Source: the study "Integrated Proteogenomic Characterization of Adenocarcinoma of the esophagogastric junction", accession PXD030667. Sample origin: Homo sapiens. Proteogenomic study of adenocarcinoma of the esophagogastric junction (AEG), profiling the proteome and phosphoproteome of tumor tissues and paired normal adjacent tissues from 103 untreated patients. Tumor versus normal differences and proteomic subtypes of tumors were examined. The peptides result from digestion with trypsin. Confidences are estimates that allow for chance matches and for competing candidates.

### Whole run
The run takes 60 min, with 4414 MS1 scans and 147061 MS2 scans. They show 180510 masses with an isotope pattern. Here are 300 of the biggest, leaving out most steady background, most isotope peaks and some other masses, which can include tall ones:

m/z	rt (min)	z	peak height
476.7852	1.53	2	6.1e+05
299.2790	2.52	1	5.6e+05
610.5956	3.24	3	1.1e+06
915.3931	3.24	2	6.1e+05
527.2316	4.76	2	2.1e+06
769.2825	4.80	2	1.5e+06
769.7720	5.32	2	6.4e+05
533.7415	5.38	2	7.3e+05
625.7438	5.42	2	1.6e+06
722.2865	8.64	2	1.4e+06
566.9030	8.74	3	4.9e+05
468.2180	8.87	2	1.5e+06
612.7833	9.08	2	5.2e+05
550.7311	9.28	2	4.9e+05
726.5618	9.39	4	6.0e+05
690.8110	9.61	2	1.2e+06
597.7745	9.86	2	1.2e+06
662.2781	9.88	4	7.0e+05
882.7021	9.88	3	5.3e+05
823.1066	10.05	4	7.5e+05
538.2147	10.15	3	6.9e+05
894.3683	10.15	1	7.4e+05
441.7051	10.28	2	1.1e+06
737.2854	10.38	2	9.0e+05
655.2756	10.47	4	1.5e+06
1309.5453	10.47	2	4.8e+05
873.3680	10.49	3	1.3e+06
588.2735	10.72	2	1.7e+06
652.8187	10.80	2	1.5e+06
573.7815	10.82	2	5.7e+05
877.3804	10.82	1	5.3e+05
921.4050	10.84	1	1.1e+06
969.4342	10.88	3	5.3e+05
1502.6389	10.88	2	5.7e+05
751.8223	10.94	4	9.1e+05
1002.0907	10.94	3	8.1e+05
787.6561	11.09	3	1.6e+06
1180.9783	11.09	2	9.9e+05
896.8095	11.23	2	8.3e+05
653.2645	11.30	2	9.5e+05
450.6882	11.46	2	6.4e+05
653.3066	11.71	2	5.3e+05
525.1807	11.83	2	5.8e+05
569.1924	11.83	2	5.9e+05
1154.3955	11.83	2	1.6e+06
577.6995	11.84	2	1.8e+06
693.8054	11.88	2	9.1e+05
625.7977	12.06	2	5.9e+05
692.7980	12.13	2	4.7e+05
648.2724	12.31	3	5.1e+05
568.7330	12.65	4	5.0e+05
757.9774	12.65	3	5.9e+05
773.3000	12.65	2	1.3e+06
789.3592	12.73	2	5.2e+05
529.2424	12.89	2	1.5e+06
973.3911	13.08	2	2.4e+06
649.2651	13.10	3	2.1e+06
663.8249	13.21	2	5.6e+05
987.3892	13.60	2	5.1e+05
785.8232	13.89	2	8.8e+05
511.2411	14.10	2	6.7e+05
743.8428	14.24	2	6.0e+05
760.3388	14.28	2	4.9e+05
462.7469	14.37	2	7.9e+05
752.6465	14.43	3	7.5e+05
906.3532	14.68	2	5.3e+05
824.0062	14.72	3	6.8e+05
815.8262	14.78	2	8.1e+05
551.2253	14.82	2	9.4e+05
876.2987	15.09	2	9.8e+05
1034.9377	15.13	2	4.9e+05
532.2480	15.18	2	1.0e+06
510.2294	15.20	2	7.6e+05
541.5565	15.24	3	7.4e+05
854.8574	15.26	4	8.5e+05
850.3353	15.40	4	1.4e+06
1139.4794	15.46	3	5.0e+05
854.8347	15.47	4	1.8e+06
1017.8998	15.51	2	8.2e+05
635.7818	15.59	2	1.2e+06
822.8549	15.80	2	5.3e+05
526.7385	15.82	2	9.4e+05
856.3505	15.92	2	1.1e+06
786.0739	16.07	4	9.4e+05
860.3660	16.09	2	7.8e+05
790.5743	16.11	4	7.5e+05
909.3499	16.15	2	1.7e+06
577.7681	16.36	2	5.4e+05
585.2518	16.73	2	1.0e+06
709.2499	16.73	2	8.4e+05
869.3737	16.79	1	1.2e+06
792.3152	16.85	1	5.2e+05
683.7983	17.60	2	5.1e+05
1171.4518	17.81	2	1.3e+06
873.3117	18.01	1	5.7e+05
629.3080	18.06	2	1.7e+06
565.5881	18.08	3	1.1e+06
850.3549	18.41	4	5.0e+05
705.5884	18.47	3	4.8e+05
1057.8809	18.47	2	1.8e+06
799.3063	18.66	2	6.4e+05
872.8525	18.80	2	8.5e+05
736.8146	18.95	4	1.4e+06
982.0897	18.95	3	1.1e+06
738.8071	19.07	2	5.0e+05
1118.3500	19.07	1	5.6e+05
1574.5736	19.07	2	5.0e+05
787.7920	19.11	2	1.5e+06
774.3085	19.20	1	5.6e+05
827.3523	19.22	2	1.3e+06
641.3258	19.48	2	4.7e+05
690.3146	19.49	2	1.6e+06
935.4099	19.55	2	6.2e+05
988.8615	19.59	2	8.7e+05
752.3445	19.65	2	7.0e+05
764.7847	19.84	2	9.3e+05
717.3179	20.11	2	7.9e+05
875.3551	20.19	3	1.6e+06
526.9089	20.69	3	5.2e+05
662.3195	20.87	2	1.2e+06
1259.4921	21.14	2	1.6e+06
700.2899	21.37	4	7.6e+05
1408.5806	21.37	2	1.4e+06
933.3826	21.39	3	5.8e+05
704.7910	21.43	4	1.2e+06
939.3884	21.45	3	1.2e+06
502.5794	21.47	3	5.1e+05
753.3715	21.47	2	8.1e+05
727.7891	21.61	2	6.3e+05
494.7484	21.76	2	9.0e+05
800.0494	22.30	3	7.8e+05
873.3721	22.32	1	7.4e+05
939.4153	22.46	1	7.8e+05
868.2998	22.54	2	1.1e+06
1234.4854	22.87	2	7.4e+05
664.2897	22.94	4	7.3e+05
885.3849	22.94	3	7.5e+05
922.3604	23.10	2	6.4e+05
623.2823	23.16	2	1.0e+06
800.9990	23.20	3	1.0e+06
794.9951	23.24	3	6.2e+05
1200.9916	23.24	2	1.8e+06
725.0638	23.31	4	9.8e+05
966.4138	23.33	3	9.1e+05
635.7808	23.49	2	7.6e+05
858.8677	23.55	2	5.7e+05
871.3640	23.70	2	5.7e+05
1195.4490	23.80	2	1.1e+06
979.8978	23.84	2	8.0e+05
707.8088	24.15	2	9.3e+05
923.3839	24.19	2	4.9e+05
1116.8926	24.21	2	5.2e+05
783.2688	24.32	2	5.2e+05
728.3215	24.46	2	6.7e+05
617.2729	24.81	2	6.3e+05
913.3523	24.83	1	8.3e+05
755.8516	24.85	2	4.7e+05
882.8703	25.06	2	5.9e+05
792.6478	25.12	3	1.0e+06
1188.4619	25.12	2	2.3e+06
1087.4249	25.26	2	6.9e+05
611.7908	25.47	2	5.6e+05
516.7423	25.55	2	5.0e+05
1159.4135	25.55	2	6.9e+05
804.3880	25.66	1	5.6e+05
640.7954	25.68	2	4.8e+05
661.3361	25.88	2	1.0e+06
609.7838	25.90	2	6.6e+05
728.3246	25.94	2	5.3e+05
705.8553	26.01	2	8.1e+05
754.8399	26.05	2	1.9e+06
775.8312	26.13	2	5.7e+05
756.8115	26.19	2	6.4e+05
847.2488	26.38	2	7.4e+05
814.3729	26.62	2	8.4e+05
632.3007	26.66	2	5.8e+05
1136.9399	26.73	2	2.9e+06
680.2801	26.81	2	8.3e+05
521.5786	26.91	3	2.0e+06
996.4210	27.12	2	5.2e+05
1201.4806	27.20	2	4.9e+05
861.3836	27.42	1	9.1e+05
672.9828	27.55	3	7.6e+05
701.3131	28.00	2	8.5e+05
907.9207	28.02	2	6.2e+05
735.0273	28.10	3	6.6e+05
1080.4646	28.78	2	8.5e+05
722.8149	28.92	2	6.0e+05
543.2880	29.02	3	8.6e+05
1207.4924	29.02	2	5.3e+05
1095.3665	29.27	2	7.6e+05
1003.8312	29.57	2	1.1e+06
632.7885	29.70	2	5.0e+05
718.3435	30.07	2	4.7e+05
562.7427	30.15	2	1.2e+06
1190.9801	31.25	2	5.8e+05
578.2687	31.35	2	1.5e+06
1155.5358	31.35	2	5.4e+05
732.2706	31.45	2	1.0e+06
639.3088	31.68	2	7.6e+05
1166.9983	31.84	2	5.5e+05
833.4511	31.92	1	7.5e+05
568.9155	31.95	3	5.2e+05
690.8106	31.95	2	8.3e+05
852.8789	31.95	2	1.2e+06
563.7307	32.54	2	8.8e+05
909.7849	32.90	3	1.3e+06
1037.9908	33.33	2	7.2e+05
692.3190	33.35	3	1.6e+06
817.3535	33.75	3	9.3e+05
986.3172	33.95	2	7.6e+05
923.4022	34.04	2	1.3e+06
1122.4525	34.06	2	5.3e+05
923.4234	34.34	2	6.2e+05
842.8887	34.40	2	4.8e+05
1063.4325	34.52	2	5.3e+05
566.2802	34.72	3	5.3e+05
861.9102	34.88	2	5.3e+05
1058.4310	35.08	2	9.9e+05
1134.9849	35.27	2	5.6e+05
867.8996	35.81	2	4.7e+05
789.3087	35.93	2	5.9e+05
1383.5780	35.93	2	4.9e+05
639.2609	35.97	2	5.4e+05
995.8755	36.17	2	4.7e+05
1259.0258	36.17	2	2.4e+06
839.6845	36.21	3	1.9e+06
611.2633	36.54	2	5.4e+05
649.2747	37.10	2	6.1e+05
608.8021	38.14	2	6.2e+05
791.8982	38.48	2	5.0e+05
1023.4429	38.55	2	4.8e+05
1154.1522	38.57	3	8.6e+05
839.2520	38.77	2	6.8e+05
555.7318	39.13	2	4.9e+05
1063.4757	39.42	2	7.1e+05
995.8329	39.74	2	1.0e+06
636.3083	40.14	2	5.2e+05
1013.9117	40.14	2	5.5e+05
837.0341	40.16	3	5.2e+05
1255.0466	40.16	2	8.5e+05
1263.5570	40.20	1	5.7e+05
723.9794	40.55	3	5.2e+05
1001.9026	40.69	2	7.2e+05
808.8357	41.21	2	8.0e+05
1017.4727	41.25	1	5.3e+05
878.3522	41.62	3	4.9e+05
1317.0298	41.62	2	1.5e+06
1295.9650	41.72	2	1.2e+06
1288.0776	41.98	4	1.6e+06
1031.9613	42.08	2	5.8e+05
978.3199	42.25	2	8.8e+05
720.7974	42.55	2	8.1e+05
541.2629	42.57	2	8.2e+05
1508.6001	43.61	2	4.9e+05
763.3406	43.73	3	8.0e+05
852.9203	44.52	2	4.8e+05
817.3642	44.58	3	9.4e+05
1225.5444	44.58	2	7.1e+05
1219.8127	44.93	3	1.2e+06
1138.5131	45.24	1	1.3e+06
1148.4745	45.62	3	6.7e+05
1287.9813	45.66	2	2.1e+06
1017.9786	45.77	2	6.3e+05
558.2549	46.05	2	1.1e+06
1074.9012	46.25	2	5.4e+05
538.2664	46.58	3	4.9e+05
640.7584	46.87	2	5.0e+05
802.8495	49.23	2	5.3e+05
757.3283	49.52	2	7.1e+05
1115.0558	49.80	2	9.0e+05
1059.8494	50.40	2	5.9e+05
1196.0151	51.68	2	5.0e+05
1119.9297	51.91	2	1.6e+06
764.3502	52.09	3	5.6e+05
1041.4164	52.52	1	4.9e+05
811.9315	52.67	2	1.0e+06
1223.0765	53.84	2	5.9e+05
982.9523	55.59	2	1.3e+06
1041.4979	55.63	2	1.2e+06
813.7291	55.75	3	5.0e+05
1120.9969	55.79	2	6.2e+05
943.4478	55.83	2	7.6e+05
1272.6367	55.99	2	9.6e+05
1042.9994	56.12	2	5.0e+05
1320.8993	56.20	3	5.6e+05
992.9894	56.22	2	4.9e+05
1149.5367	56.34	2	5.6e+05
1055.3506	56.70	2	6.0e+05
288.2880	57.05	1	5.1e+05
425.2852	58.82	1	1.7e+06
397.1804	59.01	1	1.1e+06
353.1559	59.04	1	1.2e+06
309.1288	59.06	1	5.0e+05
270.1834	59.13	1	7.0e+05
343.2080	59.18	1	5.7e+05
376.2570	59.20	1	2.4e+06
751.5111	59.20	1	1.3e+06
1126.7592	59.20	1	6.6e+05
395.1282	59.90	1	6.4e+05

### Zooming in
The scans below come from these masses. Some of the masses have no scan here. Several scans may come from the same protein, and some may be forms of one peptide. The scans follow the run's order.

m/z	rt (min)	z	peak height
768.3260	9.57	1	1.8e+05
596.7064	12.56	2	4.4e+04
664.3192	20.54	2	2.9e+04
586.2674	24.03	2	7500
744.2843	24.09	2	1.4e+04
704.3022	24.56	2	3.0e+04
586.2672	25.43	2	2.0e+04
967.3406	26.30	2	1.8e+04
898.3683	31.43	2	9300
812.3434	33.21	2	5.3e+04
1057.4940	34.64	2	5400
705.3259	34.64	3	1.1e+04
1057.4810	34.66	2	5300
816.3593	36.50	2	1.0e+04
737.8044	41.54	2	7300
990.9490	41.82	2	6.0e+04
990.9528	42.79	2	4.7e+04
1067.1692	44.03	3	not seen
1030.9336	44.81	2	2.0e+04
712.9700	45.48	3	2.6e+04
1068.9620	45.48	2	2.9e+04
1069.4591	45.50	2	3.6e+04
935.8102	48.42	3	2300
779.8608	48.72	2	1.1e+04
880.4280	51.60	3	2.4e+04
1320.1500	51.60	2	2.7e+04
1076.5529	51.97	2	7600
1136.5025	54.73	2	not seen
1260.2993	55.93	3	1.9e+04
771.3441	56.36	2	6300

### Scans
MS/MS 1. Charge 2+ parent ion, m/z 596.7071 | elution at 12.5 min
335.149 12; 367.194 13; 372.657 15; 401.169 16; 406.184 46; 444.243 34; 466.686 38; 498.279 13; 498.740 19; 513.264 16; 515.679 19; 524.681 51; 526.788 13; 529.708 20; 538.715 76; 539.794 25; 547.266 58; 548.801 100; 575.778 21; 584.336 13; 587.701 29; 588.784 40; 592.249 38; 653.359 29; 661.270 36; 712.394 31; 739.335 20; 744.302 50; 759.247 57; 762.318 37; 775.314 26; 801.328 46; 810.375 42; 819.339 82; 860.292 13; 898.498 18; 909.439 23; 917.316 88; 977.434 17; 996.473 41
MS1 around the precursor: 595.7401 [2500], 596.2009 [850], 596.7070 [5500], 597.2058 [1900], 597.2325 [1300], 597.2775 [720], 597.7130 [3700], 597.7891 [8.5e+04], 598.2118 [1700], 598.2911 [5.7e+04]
Peak labels:
mz,ion
335.15,y2
406.18,y3
515.68,y9-H2O 2+
524.68,y9 2+
587.70,p-H2O 2+
592.25,y5
661.27,y6-H3PO4
759.25,y6
762.32,y7-H3PO4
819.34,y8-H3PO4
860.29,y7
917.32,y8
Proposed sequence: GSMGTS[Phospho]GEAC[Carbamidomethyl]R - 0.99

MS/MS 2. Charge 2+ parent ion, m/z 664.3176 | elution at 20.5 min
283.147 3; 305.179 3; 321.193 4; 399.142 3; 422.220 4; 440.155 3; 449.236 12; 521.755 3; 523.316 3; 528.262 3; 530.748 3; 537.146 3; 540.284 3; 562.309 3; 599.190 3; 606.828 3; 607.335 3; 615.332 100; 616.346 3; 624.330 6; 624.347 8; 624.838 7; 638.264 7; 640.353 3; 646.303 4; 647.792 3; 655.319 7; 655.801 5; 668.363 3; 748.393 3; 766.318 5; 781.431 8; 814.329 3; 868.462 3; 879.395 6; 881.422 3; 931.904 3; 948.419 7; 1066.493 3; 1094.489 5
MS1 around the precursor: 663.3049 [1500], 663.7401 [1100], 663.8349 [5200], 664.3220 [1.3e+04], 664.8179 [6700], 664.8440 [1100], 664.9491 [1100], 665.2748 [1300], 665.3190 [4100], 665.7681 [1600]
Peak labels:
mz,ion
283.15,b3-H3PO4
305.18,y3
449.24,y5
540.28,b6-H3PO4
562.31,y6
615.33,p-H3PO4 2+
638.26,b6
655.32,p-H2O 2+
655.80,p-NH3 2+
766.32,b7
781.43,b8-H3PO4
868.46,b9-H3PO4
879.40,b8
948.42,b9-H2O
1066.49,a11
1094.49,b11
Proposed sequence: RGS[Phospho]SLGQISGASK - 0.60; or RGSS[Phospho]LGQISGASK - 0.40

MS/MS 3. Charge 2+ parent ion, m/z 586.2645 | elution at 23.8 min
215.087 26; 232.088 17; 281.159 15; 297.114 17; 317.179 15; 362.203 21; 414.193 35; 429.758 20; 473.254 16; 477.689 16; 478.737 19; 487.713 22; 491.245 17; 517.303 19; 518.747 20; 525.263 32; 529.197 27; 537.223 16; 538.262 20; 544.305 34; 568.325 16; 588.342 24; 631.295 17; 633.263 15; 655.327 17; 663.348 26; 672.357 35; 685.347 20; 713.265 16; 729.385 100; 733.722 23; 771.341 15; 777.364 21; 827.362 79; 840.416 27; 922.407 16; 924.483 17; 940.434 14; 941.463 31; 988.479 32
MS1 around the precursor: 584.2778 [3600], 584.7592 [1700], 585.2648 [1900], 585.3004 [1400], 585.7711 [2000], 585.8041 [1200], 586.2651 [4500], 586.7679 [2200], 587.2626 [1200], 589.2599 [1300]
Peak labels:
mz,ion
362.20,y4
414.19,y8 2+
529.20,y5
544.31,y6-H3PO4
672.36,y7-H3PO4
729.39,y8-H3PO4
827.36,y8
840.42,b10-H3PO4
940.43,y9
Proposed sequence: GSSLGQIS[Phospho]GASK - 0.90; or GSSLGQISGAS[Phospho]K - 0.05

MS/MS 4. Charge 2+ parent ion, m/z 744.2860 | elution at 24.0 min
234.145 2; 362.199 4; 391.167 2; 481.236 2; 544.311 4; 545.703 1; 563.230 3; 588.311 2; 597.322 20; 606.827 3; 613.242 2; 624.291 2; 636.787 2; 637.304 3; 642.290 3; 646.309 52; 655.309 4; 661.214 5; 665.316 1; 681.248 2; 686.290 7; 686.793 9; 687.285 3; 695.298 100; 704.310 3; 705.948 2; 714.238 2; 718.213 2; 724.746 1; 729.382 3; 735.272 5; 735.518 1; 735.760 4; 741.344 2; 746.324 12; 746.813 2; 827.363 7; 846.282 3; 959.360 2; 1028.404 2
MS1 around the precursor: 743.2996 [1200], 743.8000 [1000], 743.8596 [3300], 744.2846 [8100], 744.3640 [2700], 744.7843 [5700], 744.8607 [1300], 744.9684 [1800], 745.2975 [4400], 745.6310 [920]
Peak labels:
mz,ion
234.15,y2
362.20,y4
544.31,y6-H3PO4
563.23,b5-H3PO4
642.29,y6
661.21,b5
695.30,p-H3PO4 2+
729.38,y8-H3PO4
735.27,p-H2O 2+
735.76,p-NH3 2+
827.36,y8
846.28,b7
959.36,b8
1028.40,b9-H3PO4
Proposed sequence: RGS[Phospho]S[Phospho]LGQIS[Phospho]GASK - 0.50

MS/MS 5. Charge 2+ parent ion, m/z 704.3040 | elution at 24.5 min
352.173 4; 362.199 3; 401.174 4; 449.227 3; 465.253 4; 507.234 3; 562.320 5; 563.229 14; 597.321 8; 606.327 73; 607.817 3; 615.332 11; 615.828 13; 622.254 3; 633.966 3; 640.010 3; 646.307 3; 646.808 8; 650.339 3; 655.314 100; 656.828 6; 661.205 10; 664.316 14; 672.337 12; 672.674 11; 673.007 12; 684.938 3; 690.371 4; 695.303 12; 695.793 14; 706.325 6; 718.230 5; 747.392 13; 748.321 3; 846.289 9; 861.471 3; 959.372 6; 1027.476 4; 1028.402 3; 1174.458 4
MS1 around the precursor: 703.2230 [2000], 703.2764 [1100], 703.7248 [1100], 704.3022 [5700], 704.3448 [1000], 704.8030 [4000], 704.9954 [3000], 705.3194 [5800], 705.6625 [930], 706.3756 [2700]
Peak labels:
mz,ion
362.20,y4
449.23,y5
465.25,y10-H3PO4 2+
562.32,y6
563.23,b5-H3PO4
622.25,b12-H2O 2+
655.31,p-H3PO4 2+
661.21,b5
690.37,y7
695.30,p-H2O 2+
695.79,p-NH3 2+
718.23,b6
747.39,y8
748.32,b7-H3PO4
846.29,b7
959.37,b8
1027.48,y10
1028.40,b9-H2O
1174.46,b11
Proposed sequence: RGS[Phospho]S[Phospho]LGQISGASK - 0.99

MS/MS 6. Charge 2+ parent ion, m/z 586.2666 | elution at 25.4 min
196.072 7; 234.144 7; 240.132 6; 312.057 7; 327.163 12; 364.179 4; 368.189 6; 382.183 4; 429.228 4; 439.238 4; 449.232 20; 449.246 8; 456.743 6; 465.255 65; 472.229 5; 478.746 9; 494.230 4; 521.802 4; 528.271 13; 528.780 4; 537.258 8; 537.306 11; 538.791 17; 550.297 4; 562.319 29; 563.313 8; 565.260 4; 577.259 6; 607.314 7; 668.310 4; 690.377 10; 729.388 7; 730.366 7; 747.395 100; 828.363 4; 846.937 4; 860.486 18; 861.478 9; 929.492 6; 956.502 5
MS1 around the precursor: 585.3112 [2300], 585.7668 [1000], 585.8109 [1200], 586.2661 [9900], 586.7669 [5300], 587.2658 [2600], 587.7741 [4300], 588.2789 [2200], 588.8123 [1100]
Compared with scan 5, the neutral mass is about 236.07 Da lighter. Recurring here: that scan's y5, y6, y7 and y8.
Peak labels:
mz,ion
234.14,y2
312.06,b3
327.16,b4-H3PO4
449.23,y5
465.26,y10-H3PO4 2+
562.32,y6
577.26,p-H2O 2+
690.38,y7
729.39,y8-H2O
730.37,y8-NH3
747.40,y8
860.49,y9
929.49,y10-H3PO4
Proposed sequence: GSS[Phospho]LGQISGASK - 0.85; or GS[Phospho]SLGQISGASK - 0.15

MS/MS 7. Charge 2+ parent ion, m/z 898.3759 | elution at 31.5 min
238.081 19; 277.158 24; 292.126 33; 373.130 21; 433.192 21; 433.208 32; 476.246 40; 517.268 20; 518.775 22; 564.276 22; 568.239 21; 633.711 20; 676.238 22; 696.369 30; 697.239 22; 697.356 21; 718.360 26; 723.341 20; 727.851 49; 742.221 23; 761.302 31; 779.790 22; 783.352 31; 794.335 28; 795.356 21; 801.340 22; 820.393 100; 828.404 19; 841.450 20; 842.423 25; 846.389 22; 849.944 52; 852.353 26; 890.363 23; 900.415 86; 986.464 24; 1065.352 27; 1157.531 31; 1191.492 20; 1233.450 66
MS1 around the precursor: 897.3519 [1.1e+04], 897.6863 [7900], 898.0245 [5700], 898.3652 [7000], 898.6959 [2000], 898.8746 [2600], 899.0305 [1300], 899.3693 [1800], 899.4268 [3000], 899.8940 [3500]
Peak labels:
mz,ion
277.16,b2
476.25,b4
568.24,y10-H3PO4 2+
783.35,y6
828.40,b8-H2O
846.39,b8
852.35,y7-H3PO4
1065.35,y8
1233.45,y10
Proposed sequence: LYQASPADS[Phospho]GEYVC[Carbamidomethyl]R - 0.90

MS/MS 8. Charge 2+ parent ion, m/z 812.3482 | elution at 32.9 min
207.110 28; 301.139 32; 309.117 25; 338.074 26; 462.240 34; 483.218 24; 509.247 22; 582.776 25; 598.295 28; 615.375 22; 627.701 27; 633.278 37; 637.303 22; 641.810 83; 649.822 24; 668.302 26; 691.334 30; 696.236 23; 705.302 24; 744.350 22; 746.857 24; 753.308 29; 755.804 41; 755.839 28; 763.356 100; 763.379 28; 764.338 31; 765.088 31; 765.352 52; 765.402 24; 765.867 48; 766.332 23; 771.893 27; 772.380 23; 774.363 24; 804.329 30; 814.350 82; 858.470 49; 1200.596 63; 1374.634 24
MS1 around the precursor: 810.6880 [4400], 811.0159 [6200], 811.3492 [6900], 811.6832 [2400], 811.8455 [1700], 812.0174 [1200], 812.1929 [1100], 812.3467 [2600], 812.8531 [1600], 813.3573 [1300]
Peak labels:
mz,ion
615.38,y5
641.81,y11-H3PO4 2+
763.36,p-H3PO4 2+
858.47,y7
Proposed sequence: DQT[Phospho]PDENEEVIVR - 0.90

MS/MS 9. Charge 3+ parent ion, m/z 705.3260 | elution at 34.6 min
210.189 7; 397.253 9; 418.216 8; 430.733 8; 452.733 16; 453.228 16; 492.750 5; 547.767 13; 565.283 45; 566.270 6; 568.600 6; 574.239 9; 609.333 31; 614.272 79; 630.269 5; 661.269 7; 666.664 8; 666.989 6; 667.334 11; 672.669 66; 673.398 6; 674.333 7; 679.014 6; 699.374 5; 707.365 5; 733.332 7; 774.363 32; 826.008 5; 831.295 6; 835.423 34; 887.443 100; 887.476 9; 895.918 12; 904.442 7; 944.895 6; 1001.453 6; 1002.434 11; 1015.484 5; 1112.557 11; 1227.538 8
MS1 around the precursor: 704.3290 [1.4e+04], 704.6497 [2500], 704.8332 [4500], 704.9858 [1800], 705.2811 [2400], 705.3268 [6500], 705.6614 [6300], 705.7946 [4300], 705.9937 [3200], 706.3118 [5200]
Peak labels:
mz,ion
397.25,y3
418.22,y7 2+
452.73,y8-H3PO4 2+
492.75,b8 2+
547.77,b9-H2O 2+
565.28,y10-H3PO4 2+
574.24,int HC[Carbamidomethyl]YI
609.33,y5
614.27,y10 2+
672.67,p-H3PO4 3+
774.36,b6
835.42,y7
887.44,b7
904.44,y8-H3PO4
1002.43,y8
1112.56,b9
1227.54,y10
Proposed sequence: LISHC[Carbamidomethyl]YIPQS[Phospho]PEPDLHK - 0.90

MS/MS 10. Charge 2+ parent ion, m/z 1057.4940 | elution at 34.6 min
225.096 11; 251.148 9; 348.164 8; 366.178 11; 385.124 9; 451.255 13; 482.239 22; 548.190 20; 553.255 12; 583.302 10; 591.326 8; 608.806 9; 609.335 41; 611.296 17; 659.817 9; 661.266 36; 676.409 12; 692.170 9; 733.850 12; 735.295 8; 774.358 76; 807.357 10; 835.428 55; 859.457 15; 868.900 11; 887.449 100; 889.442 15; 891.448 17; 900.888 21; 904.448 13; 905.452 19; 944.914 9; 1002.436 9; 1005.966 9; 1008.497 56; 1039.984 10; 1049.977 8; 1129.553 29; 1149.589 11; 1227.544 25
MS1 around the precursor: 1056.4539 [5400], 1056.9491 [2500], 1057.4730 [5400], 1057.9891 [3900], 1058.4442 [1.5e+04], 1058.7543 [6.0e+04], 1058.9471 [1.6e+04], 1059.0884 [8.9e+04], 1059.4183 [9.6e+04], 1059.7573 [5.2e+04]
Same neutral mass as scan 9, at another charge and at about the same time. Recurring here: scan 9's b6, b7, y5, y7, y8 and y10.
Peak labels:
mz,ion
225.10,int SH
251.15,int LH
366.18,int DLH
548.19,int SHC[Carbamidomethyl]Y
583.30,a5
591.33,y5-H2O
609.34,y5
611.30,b5
774.36,b6
835.43,y7
887.45,b7
900.89,y14 2+
904.45,y8-H3PO4
1002.44,y8
1008.50,p-H3PO4 2+
1129.55,y10-H3PO4
1227.54,y10
Proposed sequence: LISHC[Carbamidomethyl]YIPQS[Phospho]PEPDLHK - 0.90

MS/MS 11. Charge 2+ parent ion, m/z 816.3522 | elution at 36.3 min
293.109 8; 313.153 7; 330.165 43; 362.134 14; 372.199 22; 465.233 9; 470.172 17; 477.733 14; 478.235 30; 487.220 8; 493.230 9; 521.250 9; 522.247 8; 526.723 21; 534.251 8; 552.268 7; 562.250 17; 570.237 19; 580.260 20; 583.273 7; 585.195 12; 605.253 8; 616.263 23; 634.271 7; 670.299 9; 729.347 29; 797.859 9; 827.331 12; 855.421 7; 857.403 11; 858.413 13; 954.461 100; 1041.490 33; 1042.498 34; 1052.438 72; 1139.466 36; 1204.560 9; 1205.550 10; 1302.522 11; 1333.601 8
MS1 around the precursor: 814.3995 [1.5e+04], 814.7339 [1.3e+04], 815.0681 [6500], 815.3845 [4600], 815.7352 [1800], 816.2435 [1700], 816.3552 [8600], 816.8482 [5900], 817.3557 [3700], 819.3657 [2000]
Peak labels:
mz,ion
330.17,b3
372.20,y4-H3PO4
465.23,a4
470.17,y4
477.73,y9-H3PO4 2+
487.22,y5-H3PO4
493.23,b4
521.25,y10-H3PO4 2+
526.72,y9 2+
552.27,a5
562.25,b5-H2O
570.24,y10 2+
580.26,b5
583.27,int PQLED
585.20,y5
616.26,y6-H3PO4
729.35,y7-H3PO4
827.33,y7
857.40,y8-H3PO4
954.46,y9-H3PO4
1041.49,y10-H3PO4
1042.50,y10-H3PO4 isotope
1052.44,y9
1139.47,y10
1204.56,y11-H3PO4
1302.52,y11
1333.60,y12-H3PO4
Proposed sequence: SIEYSPQLEDAGS[Phospho]R - 0.99

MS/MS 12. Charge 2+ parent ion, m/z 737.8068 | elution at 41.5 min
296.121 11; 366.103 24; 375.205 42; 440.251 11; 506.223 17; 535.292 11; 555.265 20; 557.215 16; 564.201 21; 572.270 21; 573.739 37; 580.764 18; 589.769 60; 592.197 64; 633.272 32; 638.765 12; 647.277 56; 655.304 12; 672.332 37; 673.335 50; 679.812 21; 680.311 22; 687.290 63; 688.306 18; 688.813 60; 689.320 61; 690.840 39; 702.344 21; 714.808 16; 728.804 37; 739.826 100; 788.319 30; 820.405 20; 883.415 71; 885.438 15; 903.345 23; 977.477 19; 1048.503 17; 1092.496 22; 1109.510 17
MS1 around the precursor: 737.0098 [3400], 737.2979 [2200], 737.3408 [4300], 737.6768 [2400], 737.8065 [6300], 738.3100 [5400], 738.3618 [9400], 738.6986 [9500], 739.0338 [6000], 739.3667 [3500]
Peak labels:
mz,ion
366.10,b3
440.25,int PVDK
506.22,int DKDF
555.27,y9 2+
564.20,a5
572.27,y4
573.74,b10 2+
589.77,y10-H3PO4 2+
592.20,b5
638.77,y10 2+
647.28,b11 2+
687.29,y5
688.81,p-H3PO4 2+
689.32,p-H3PO4 2+ isotope
702.34,int PVDKDF
728.80,p-H2O 2+
788.32,b7
883.42,y7
903.35,b8
1048.50,b10-H3PO4
1092.50,y9-NH3
1109.51,y9
Proposed sequence: TPS[Phospho]PEPVDKDFY - 0.90; or T[Phospho]PSPEPVDKDFY - 0.05

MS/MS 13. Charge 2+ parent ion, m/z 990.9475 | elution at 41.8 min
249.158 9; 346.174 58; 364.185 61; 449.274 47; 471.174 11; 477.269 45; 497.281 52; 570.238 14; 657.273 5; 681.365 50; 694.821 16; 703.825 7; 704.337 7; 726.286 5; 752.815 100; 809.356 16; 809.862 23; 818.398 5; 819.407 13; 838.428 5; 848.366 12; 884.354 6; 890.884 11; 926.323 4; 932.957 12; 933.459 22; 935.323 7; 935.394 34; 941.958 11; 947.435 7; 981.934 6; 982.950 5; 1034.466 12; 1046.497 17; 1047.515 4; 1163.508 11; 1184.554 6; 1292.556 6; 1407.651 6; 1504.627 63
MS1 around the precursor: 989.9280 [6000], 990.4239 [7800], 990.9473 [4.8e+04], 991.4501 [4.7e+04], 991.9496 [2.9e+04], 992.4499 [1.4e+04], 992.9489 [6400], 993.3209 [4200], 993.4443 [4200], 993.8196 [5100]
Peak labels:
mz,ion
346.17,b3-H2O
364.19,b3
449.27,a4
471.17,int PDEE
477.27,b4
497.28,y4
570.24,int PDEEV
657.27,int PDEEVS
681.37,y6
703.83,y13-H3PO4 2+
752.82,y13 2+
809.36,y14 2+
809.86,y14 2+ isotope
818.40,b7
848.37,y7
890.88,y15 2+
935.39,y8
941.96,p-H3PO4 2+
947.44,b8
981.93,p-H2O 2+
1034.47,y9
1046.50,b9
1163.51,y10
1292.56,y11
1504.63,y13
Proposed sequence: ISYIPDEEVSS[Phospho]PSPPQR - 0.98

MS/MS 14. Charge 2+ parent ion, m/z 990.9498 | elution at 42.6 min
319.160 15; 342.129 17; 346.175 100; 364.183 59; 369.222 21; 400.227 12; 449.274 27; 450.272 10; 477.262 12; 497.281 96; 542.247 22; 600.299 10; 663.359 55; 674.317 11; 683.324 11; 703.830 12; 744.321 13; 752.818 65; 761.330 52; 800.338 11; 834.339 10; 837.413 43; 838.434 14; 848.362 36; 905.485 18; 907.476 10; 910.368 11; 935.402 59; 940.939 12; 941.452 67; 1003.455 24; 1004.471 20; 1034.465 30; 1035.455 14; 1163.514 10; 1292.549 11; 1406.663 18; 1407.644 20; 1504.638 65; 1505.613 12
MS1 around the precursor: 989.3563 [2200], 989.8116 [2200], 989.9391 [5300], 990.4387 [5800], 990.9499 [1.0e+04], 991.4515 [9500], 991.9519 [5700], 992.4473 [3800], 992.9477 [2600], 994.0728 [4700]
The same precursor as scan 13. A modification may sit on another residue here, which would move the fragments between the two sites. The peaks in common include scan 13's y4, y7, y8, y9, y10, y11, y13 and y13 2+.
Peak labels:
mz,ion
342.13,int PDE
346.18,b3-H2O
364.18,b3
400.23,y3
449.27,a4
477.26,b4
497.28,y4
663.36,y6-H3PO4
703.83,y13-H3PO4 2+
744.32,y6-NH3
752.82,y13 2+
761.33,y6
837.41,y8-H3PO4
848.36,y7
935.40,y8
1034.47,y9
1163.51,y10
1292.55,y11
1406.66,y13-H3PO4
1504.64,y13
Proposed sequence: ISYIPDEEVSSPS[Phospho]PPQR - 0.99

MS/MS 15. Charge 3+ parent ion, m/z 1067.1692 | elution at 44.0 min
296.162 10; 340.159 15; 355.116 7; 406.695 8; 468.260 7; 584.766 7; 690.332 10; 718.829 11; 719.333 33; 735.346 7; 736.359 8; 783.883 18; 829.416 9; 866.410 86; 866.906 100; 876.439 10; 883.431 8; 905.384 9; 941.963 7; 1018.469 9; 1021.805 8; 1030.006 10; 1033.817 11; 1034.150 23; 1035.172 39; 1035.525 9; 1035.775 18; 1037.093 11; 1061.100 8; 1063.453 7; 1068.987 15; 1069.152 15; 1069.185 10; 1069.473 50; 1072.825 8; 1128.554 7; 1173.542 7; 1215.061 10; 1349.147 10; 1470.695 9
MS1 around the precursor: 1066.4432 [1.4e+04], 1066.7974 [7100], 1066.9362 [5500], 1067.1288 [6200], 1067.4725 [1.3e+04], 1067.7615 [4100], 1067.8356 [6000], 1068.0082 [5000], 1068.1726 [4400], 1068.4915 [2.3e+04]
Peak labels: none
Proposed sequence: unknown

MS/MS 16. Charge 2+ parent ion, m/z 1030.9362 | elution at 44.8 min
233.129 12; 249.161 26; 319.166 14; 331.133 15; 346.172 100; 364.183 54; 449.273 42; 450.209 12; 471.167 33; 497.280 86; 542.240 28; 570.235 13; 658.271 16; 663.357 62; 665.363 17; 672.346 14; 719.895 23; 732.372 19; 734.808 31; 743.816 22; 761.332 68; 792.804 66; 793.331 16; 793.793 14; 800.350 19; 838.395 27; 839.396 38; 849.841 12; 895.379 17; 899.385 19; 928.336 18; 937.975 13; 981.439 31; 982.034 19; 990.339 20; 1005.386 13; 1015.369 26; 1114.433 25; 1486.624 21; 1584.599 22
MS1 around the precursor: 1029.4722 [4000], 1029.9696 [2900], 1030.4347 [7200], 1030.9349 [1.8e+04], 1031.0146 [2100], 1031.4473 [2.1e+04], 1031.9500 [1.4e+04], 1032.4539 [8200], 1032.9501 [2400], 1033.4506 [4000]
Compared with scan 14, the neutral mass is about 79.97 Da heavier. Shared peaks include that scan's b3, y4 and y6. Moved by the same mass, divided by the ion's charge: scan 14's y7 to 928.34, y8 to 1015.37, y9 to 1114.43, y13 to 1584.60, y13 2+ to 792.80.
Peak labels:
mz,ion
346.17,b3-H2O
364.18,b3
497.28,y4
663.36,y6-H3PO4
743.82,y13-H3PO4 2+
761.33,y6
792.80,y13 2+
800.35,y14-H3PO4 2+
928.34,y7
1015.37,y8
1114.43,y9
1486.62,y13-H3PO4
1584.60,y13
Proposed sequence: ISYIPDEEVSS[Phospho]PS[Phospho]PPQR - 0.90

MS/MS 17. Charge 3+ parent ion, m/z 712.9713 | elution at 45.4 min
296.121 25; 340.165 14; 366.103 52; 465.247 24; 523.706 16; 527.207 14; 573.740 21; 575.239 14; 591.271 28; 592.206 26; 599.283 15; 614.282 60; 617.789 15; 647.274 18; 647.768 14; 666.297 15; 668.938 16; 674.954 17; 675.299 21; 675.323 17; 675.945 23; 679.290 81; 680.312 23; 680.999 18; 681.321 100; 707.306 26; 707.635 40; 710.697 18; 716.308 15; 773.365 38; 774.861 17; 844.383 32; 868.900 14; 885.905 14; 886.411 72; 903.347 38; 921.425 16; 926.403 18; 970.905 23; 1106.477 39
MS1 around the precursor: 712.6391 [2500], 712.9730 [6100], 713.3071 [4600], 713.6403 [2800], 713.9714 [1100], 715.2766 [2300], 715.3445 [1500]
Compared with scan 12, this peptide measures about 662.29 Da heavier. The peaks in common include that scan's b3, b5, b8, b10 2+ and b11 2+. Moved by the same mass, divided by the ion's charge: that scan's y9 2+ to 886.41 (y15 2+ here).
Peak labels:
mz,ion
366.10,b3
465.25,y4
573.74,b10 2+
591.27,b6-H3PO4
592.21,b5
617.79,y10 2+
647.27,b11 2+
666.30,y11-H2O 2+
675.30,y11 2+
680.31,p-H3PO4 3+
681.32,y6
707.31,p-NH3 3+
707.64,p-NH3 3+ isotope
773.37,y13 2+
844.38,y7
886.41,y15 2+
903.35,b8
1106.48,y9
Proposed sequence: T[Phospho]PSPEPVDKDFYSEFGNK - 0.60; or TPS[Phospho]PEPVDKDFYSEFGNK - 0.40

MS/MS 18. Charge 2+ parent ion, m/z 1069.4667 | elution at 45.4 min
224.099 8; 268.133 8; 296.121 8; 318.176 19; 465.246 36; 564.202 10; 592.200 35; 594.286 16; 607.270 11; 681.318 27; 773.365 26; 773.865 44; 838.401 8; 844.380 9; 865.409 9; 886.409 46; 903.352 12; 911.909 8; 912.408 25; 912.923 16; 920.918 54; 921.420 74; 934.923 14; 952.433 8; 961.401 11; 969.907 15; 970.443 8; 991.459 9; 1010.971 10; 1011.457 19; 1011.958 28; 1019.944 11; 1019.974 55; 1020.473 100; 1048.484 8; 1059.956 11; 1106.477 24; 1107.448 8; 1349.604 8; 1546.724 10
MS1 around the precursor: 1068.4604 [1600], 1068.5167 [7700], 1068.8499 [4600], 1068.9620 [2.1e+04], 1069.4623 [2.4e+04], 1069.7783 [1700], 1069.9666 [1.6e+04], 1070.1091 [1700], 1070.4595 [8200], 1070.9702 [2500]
Peak labels:
mz,ion
318.18,y3
465.25,y4
564.20,a5
592.20,b5
594.29,y5
681.32,y6
773.37,y13 2+
773.87,y13 2+ isotope
844.38,y7
886.41,y15 2+
903.35,b8
920.92,y16-H3PO4 2+
921.42,y16-H3PO4 2+ isotope
961.40,y16-NH3 2+
969.91,y16 2+
991.46,y8
1019.97,p-H3PO4 2+
1020.47,p-H3PO4 2+ isotope
1048.48,b10-H3PO4
1059.96,p-H2O 2+
1106.48,y9
1349.60,y11
Proposed sequence: TPS[Phospho]PEPVDKDFYSEFGNK with an M+1 precursor - 0.98

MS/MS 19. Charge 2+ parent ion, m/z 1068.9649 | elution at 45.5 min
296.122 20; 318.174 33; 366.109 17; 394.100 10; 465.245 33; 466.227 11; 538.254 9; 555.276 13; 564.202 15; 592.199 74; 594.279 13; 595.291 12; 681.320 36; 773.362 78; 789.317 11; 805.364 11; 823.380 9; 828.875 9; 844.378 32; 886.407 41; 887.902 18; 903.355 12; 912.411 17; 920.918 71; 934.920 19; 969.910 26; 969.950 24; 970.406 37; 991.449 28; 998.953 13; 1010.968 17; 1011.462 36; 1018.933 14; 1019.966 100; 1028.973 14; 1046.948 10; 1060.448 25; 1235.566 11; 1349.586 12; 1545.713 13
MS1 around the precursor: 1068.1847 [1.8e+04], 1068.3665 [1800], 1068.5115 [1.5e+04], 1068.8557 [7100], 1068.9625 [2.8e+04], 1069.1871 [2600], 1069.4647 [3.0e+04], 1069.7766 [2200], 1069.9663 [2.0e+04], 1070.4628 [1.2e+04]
Compared with scan 12, the neutral mass is about 662.32 Da heavier. The peaks in common include that scan's b3, b5 and b8. Shifted by that mass, divided by the ion's charge: scan 12's y5 to 1349.59 (y11 here), y7 to 1545.71 (y13 here), y9 2+ to 886.41 (y15 2+ here), y10 2+ to 969.91 (y16 2+ here).
Peak labels:
mz,ion
318.17,y3
366.11,b3
394.10,int S[Phospho]PE
465.25,y4
555.28,int PVDKD
564.20,a5
592.20,b5
594.28,y5
681.32,y6
773.36,y13 2+
805.36,b8-H3PO4
828.88,y14-H2O 2+
844.38,y7
886.41,y15 2+
903.36,b8
920.92,y16-H3PO4 2+
969.91,y16 2+
970.41,y16 2+ isotope
991.45,y8
1019.97,p-H3PO4 2+
1060.45,p-NH3 2+
1349.59,y11
1545.71,y13
Proposed sequence: TPS[Phospho]PEPVDKDFYSEFGNK - 0.99

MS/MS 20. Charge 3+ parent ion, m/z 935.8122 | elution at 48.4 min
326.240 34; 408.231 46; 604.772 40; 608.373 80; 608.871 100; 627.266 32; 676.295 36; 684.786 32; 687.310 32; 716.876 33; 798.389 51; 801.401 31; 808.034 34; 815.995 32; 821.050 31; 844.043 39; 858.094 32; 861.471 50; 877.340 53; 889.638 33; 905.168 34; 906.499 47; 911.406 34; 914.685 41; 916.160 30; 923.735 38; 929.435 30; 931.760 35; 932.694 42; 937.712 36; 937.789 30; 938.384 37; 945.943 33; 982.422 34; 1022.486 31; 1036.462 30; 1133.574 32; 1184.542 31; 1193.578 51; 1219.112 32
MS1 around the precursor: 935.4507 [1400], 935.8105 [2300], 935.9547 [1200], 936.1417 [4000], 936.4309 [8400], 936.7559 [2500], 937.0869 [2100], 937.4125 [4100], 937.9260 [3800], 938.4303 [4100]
Peak labels:
mz,ion
608.37,y11 2+
608.87,y11 2+ isotope
798.39,b7
Proposed sequence: AENLLEQGET[Phospho]PQTVPAQILVGHKPR - 0.35; or AENLLEQGETPQT[Phospho]VPAQILVGHKPR - 0.20

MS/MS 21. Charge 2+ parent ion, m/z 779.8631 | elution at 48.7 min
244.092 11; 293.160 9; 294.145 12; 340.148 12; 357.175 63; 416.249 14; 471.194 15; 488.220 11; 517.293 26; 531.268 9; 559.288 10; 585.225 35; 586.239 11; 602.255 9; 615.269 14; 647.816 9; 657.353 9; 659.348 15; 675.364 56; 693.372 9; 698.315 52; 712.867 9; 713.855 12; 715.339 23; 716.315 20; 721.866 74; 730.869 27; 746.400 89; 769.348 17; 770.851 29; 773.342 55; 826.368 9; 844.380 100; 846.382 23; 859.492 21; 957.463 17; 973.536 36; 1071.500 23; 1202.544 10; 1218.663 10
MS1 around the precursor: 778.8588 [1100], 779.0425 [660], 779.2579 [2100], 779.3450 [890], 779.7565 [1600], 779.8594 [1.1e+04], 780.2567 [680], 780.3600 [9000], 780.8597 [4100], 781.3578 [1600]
Peak labels:
mz,ion
244.09,b2
340.15,b3-NH3
357.18,b3
416.25,y4-H3PO4
471.19,b4-NH3
488.22,b4
517.29,y5-H3PO4
585.23,b5-NH3
602.26,b5
615.27,y5
675.36,y7-H3PO4
698.32,b6-NH3
715.34,b6
716.32,y6
730.87,p-H3PO4 2+
746.40,y8-H3PO4
769.35,b7-NH3
770.85,p-H2O 2+
773.34,y7
826.37,b8-NH3
844.38,y8
859.49,y9-H3PO4
957.46,y9
973.54,y10-H3PO4
1071.50,y10
1202.54,y11
Proposed sequence: QDLMNIAGTTLSS[Phospho]K - 0.50; or QDLMNIAGTTLS[Phospho]SK - 0.45

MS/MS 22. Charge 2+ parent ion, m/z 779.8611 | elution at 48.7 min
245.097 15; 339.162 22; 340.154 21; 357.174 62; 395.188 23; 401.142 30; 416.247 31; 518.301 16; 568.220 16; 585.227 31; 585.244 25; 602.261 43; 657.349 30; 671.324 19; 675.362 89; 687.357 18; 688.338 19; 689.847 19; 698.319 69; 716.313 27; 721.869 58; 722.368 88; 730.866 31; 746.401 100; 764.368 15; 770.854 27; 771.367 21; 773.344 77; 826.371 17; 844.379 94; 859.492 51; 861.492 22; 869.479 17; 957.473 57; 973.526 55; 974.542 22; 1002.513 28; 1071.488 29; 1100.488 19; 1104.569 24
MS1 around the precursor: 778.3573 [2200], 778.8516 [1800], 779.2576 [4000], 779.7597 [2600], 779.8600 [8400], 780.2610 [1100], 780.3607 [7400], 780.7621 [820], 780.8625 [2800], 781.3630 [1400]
Peak labels:
mz,ion
339.16,b3-H2O
340.15,b3-NH3
357.17,b3
401.14,y3
416.25,y4-H3PO4
585.23,b5-NH3
602.26,b5
675.36,y7-H3PO4
698.32,b6-NH3
716.31,y6
730.87,p-H3PO4 2+
746.40,y8-H3PO4
770.85,p-H2O 2+
773.34,y7
826.37,b8-NH3
844.38,y8
859.49,y9-H3PO4
957.47,y9
973.53,y10-H3PO4
1071.49,y10
1104.57,y11-H3PO4
Proposed sequence: QDLMNIAGTTLS[Phospho]SK - 0.50; or QDLMNIAGTTLSS[Phospho]K - 0.50

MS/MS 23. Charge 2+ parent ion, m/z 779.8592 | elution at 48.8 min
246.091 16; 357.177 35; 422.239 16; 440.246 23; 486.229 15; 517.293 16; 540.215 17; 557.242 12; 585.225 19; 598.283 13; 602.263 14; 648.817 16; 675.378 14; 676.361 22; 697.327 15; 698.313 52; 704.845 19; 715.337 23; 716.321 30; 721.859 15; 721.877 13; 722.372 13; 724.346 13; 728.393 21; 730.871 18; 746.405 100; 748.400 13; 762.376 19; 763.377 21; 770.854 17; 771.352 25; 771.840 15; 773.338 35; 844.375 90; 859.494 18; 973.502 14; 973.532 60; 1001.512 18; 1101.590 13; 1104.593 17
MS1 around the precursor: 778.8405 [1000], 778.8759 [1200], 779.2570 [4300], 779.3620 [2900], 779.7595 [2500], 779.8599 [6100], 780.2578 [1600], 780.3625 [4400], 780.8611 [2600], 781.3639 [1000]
Peak labels:
mz,ion
246.09,int MN
357.18,b3
517.29,y5-H3PO4
585.23,b5-NH3
602.26,b5
675.38,y7-H3PO4
697.33,b6-H2O
698.31,b6-NH3
715.34,b6
716.32,y6
730.87,p-H3PO4 2+
746.41,y8-H3PO4
770.85,p-H2O 2+
771.35,p-NH3 2+
773.34,y7
844.38,y8
859.49,y9-H3PO4
973.53,y10-H3PO4
1104.59,y11-H3PO4
Proposed sequence: QDLMNIAGTTLSS[Phospho]K - 0.45; or QDLMNIAGTTLS[Phospho]SK - 0.40; or QDLMNIAGTT[Phospho]LSSK - 0.10

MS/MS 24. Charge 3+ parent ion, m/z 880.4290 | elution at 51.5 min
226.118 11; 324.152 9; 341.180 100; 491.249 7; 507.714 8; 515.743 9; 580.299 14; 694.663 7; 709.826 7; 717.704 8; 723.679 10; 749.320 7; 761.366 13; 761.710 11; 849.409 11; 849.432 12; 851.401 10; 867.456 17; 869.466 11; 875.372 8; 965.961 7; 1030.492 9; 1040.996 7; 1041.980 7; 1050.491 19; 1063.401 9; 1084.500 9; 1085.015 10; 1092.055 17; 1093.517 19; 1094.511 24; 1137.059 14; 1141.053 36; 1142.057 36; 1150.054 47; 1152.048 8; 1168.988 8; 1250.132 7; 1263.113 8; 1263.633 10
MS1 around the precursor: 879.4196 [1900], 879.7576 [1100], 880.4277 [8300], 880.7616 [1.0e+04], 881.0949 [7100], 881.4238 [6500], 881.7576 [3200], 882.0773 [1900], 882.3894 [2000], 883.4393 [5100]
Peak labels:
mz,ion
226.12,y2-H2O
324.15,y3-NH3
341.18,y3
849.43,y9-H2O
851.40,b16 2+
867.46,y9
869.47,b8
1041.00,b21-H2O 2+
1084.50,b22-H2O 2+
1085.02,b22-NH3 2+
1093.52,b22 2+
1141.05,b23-H2O 2+
1150.05,b23 2+
Proposed sequence: LSAAPC[Carbamidomethyl]IRPSSS[Phospho]PPTVAPASASLPQP - 0.40; or LSAAPC[Carbamidomethyl]IRPSS[Phospho]SPPTVAPASASLPQP - 0.05; or LSAAPC[Carbamidomethyl]IRPS[Phospho]SSPPTVAPASASLPQP - 0.05

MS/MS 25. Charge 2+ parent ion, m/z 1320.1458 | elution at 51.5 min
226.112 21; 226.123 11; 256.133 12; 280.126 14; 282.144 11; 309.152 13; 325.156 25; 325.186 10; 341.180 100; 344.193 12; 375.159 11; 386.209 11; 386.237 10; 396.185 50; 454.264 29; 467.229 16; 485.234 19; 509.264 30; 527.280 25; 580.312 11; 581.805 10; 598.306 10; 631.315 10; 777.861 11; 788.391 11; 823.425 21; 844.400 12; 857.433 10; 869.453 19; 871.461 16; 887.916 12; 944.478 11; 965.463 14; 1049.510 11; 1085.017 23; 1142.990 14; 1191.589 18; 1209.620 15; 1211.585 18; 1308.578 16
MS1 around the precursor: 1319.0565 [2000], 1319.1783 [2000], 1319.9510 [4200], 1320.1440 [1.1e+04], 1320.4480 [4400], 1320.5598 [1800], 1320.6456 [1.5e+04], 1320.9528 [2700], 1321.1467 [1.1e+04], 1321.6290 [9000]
Peak labels:
mz,ion
325.19,b4-H2O
341.18,y3
454.26,y4
527.28,int PC[Carbamidomethyl]IR
869.45,b8
1085.02,b22-NH3 2+
1209.62,b12-H3PO4
1211.59,y24-NH3 2+
Proposed sequence: LSAAPC[Carbamidomethyl]IRPSSS[Phospho]PPTVAPASASLPQP - 0.35; or LSAAPC[Carbamidomethyl]IRPSS[Phospho]SPPTVAPASASLPQP - 0.05

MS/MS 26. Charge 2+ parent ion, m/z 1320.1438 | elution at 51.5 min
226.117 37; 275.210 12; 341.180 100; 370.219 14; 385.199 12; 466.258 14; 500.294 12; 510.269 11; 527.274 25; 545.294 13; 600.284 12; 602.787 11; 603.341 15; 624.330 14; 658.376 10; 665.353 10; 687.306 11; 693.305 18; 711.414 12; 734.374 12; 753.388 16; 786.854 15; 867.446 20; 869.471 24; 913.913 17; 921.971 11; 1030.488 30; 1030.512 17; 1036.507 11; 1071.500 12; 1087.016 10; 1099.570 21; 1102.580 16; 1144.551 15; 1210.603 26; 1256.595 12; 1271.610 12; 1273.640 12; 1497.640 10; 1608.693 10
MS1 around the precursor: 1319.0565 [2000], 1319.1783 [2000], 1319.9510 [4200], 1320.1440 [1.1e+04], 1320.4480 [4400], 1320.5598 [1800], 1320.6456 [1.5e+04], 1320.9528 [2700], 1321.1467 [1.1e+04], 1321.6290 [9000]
Peak labels:
mz,ion
226.12,y2-H2O
341.18,y3
527.27,int PC[Carbamidomethyl]IR
600.28,b6
624.33,int PC[Carbamidomethyl]IRP
753.39,y8-NH3
867.45,y9
869.47,b8
921.97,b19-H3PO4 2+
1036.51,b10-NH3
Proposed sequence: LSAAPC[Carbamidomethyl]IRPSSS[Phospho]PPTVAPASASLPQP - 0.40; or LSAAPC[Carbamidomethyl]IRPSSSPPT[Phospho]VAPASASLPQP - 0.05; or LSAAPC[Carbamidomethyl]IRPSS[Phospho]SPPTVAPASASLPQP - 0.05; or LSAAPC[Carbamidomethyl]IRPS[Phospho]SSPPTVAPASASLPQP - 0.05

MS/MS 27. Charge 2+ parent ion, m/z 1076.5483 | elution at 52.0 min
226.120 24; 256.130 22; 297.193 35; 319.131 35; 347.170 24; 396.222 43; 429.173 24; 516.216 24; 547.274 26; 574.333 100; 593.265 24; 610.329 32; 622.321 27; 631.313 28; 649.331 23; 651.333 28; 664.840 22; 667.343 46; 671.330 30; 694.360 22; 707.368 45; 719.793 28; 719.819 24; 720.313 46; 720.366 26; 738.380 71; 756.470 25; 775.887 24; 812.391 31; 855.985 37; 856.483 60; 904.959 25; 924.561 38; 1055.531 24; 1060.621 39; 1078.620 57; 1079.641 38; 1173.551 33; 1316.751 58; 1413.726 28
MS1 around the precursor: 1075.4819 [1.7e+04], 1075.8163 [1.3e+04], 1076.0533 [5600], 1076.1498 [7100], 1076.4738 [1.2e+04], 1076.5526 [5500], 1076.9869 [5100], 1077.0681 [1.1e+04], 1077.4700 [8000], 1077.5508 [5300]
Peak labels: none
Proposed sequence: unassigned

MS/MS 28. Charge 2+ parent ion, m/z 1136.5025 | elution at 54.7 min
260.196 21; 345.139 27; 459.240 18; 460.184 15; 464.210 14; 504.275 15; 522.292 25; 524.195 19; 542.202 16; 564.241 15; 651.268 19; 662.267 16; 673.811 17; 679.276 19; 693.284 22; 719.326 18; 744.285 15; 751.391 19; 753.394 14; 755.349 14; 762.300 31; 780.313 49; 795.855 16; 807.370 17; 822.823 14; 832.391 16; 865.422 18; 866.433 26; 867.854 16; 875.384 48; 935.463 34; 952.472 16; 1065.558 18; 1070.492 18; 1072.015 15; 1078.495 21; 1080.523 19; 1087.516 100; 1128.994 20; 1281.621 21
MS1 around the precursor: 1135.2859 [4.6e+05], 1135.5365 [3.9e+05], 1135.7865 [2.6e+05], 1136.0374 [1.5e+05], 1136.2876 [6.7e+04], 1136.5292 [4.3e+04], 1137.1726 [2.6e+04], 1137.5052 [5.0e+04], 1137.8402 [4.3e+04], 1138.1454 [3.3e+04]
Peak labels:
mz,ion
260.20,y2
345.14,int TQD
504.28,y4-H2O
522.29,y4
542.20,b5-H3PO4
679.28,b6-H3PO4
751.39,y6
780.31,b7-H3PO4
865.42,y15-H2O 2+
952.47,y8
1065.56,y9
1087.52,p-H3PO4 2+
1281.62,y11
Proposed sequence: EDIS[Phospho]DHTLSELSNTQDFLK - 0.55; or EDISDHT[Phospho]LSELSNTQDFLK - 0.40; or EDISDHTLS[Phospho]ELSNTQDFLK - 0.05

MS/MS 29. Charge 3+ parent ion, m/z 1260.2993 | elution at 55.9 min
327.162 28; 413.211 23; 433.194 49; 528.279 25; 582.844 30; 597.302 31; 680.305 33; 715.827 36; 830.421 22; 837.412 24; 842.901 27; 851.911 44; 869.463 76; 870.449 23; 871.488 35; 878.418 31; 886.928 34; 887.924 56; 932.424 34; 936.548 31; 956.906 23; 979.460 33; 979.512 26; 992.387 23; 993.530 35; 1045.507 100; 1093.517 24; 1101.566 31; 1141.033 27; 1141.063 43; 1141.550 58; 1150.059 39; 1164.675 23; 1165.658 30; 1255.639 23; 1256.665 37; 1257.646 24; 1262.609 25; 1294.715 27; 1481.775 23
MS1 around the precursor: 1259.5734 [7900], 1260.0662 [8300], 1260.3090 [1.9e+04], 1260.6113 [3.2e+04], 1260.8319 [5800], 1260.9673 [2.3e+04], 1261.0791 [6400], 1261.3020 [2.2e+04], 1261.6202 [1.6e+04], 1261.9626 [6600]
Peak labels:
mz,ion
413.21,int NQGI
433.19,y4
842.90,b16-NH3 2+
869.46,b8
878.42,b17-NH3 2+
886.93,b17 2+
932.42,y9
1045.51,y10
1093.52,b22 2+
1141.06,b23-H2O 2+
1141.55,b23-NH3 2+
1150.06,b23 2+
1255.64,y12
1262.61,b25 2+
Proposed sequence: LSAAPC[Carbamidomethyl]IRPSSS[Phospho]PPTVAPASASLPQPILSNQGILGDE - 0.30; or LSAAPC[Carbamidomethyl]IRPSSSPPTVAPAS[Phospho]ASLPQPILSNQGILGDE - 0.10; or LSAAPC[Carbamidomethyl]IRPSSSPPTVAPASAS[Phospho]LPQPILSNQGILGDE - 0.05; or LSAAPC[Carbamidomethyl]IRPSS[Phospho]SPPTVAPASASLPQPILSNQGILGDE - 0.05

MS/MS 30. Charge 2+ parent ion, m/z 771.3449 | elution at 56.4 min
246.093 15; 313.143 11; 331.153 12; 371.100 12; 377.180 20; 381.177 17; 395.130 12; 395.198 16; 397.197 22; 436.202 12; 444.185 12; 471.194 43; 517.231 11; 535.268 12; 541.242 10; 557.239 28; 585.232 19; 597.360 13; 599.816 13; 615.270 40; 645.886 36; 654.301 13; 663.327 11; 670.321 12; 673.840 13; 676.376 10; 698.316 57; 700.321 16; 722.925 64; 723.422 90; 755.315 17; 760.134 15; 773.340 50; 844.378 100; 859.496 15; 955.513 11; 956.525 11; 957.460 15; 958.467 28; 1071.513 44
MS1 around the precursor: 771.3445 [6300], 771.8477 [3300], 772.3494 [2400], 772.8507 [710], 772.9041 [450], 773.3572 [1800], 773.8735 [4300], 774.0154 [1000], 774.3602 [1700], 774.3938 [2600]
Peak labels:
mz,ion
471.19,b4
557.24,a5
585.23,b5
615.27,y5
670.32,a6
698.32,b6
773.34,y7
844.38,y8
957.46,y9
1071.51,y10
Proposed sequence: [Gln->pyro-Glu]-QDLMNIAGTTLSS[Phospho]K - 0.40; or [Gln->pyro-Glu]-QDLMNIAGTTLS[Phospho]SK - 0.35; or [Gln->pyro-Glu]-QDLMNIAGTT[Phospho]LSSK - 0.10

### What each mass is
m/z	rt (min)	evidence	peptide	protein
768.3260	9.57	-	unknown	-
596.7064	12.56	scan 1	GSMGTS[Phospho]GEAC[Carbamidomethyl]R	HSPG2
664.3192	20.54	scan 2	RGS[Phospho]SLGQISGASK (site uncertain)	SCN7A
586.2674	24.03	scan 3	GSSLGQIS[Phospho]GASK (site uncertain)	SCN7A
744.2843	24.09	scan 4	RGS[Phospho]S[Phospho]LGQIS[Phospho]GASK (uncertain)	SCN7A, if the peptide is right
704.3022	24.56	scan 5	RGS[Phospho]S[Phospho]LGQISGASK	SCN7A
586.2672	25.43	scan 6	GSS[Phospho]LGQISGASK (site uncertain)	SCN7A
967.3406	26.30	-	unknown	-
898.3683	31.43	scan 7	LYQASPADS[Phospho]GEYVC[Carbamidomethyl]R	HSPG2
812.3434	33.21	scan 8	DQT[Phospho]PDENEEVIVR	IGF2BP2
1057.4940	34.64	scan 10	LISHC[Carbamidomethyl]YIPQS[Phospho]PEPDLHK	PTPDC1
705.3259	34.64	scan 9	LISHC[Carbamidomethyl]YIPQS[Phospho]PEPDLHK	PTPDC1
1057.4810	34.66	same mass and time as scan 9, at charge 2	LISHC[Carbamidomethyl]YIPQS[Phospho]PEPDLHK	PTPDC1
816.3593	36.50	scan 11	SIEYSPQLEDAGS[Phospho]R	HSPG2
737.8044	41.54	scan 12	TPS[Phospho]PEPVDKDFY (site uncertain)	NISCH
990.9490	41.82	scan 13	ISYIPDEEVSS[Phospho]PSPPQR	IGF2BP2
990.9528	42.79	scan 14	ISYIPDEEVSSPS[Phospho]PPQR	IGF2BP2
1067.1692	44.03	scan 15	unknown	-
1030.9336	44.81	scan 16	ISYIPDEEVSS[Phospho]PS[Phospho]PPQR	IGF2BP2
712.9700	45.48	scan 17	T[Phospho]PSPEPVDKDFYSEFGNK (site uncertain)	NISCH
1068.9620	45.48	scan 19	TPS[Phospho]PEPVDKDFYSEFGNK	NISCH
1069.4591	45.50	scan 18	TPS[Phospho]PEPVDKDFYSEFGNK with an M+1 precursor	NISCH
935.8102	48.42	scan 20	AENLLEQGET[Phospho]PQTVPAQILVGHKPR (only a guess)	PTPDC1, if the peptide is right
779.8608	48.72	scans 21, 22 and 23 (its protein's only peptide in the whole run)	QDLMNIAGTTLSS[Phospho]K (site uncertain)	CCT2 (rests on one peptide)
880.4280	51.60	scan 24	LSAAPC[Carbamidomethyl]IRPSSS[Phospho]PPTVAPASASLPQP (only a guess)	NISCH, if the peptide is right
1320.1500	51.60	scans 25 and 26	LSAAPC[Carbamidomethyl]IRPSSS[Phospho]PPTVAPASASLPQP (only a guess)	NISCH, if the peptide is right
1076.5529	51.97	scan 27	unknown	-
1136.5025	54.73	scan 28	EDIS[Phospho]DHTLSELSNTQDFLK (site uncertain)	SCN7A
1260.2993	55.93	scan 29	LSAAPC[Carbamidomethyl]IRPSSS[Phospho]PPTVAPASASLPQPILSNQGILGDE (only a guess)	a variant or close relative of NISCH, if the peptide is right
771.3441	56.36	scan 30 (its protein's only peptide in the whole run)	[Gln->pyro-Glu]-QDLMNIAGTTLSS[Phospho]K (site uncertain)	CCT2 (rests on one peptide)

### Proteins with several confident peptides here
- Scans 1, 7 and 11: 3 peptides of Basement membrane-specific heparan sulfate proteoglycan core protein (HSPG2, P98160). These scans cover residues 93-106, 883-893 and 2394-2408 of its 4391 residues.
- Scans 2, 3, 5, 6 and 28: 3 peptides of Sodium channel protein type 7 subunit alpha (SCN7A, Q01118). These scans cover residues 788-806 and 903-915 of its 1682 residues. Scan 4 may belong here too.
- Scans 8, 13, 14 and 16: 2 peptides of Insulin-like growth factor 2 mRNA-binding protein 2 (IGF2BP2, Q9Y6M1). These scans cover residues 152-168 and 548-560 of its 599 residues.
- Scans 12, 17, 18 and 19: 2 peptides of Nischarin (NISCH, Q9Y2I1). These scans cover residues 1282-1299 of its 1504 residues. Scans 24, 25, 26 and 29 may belong here too.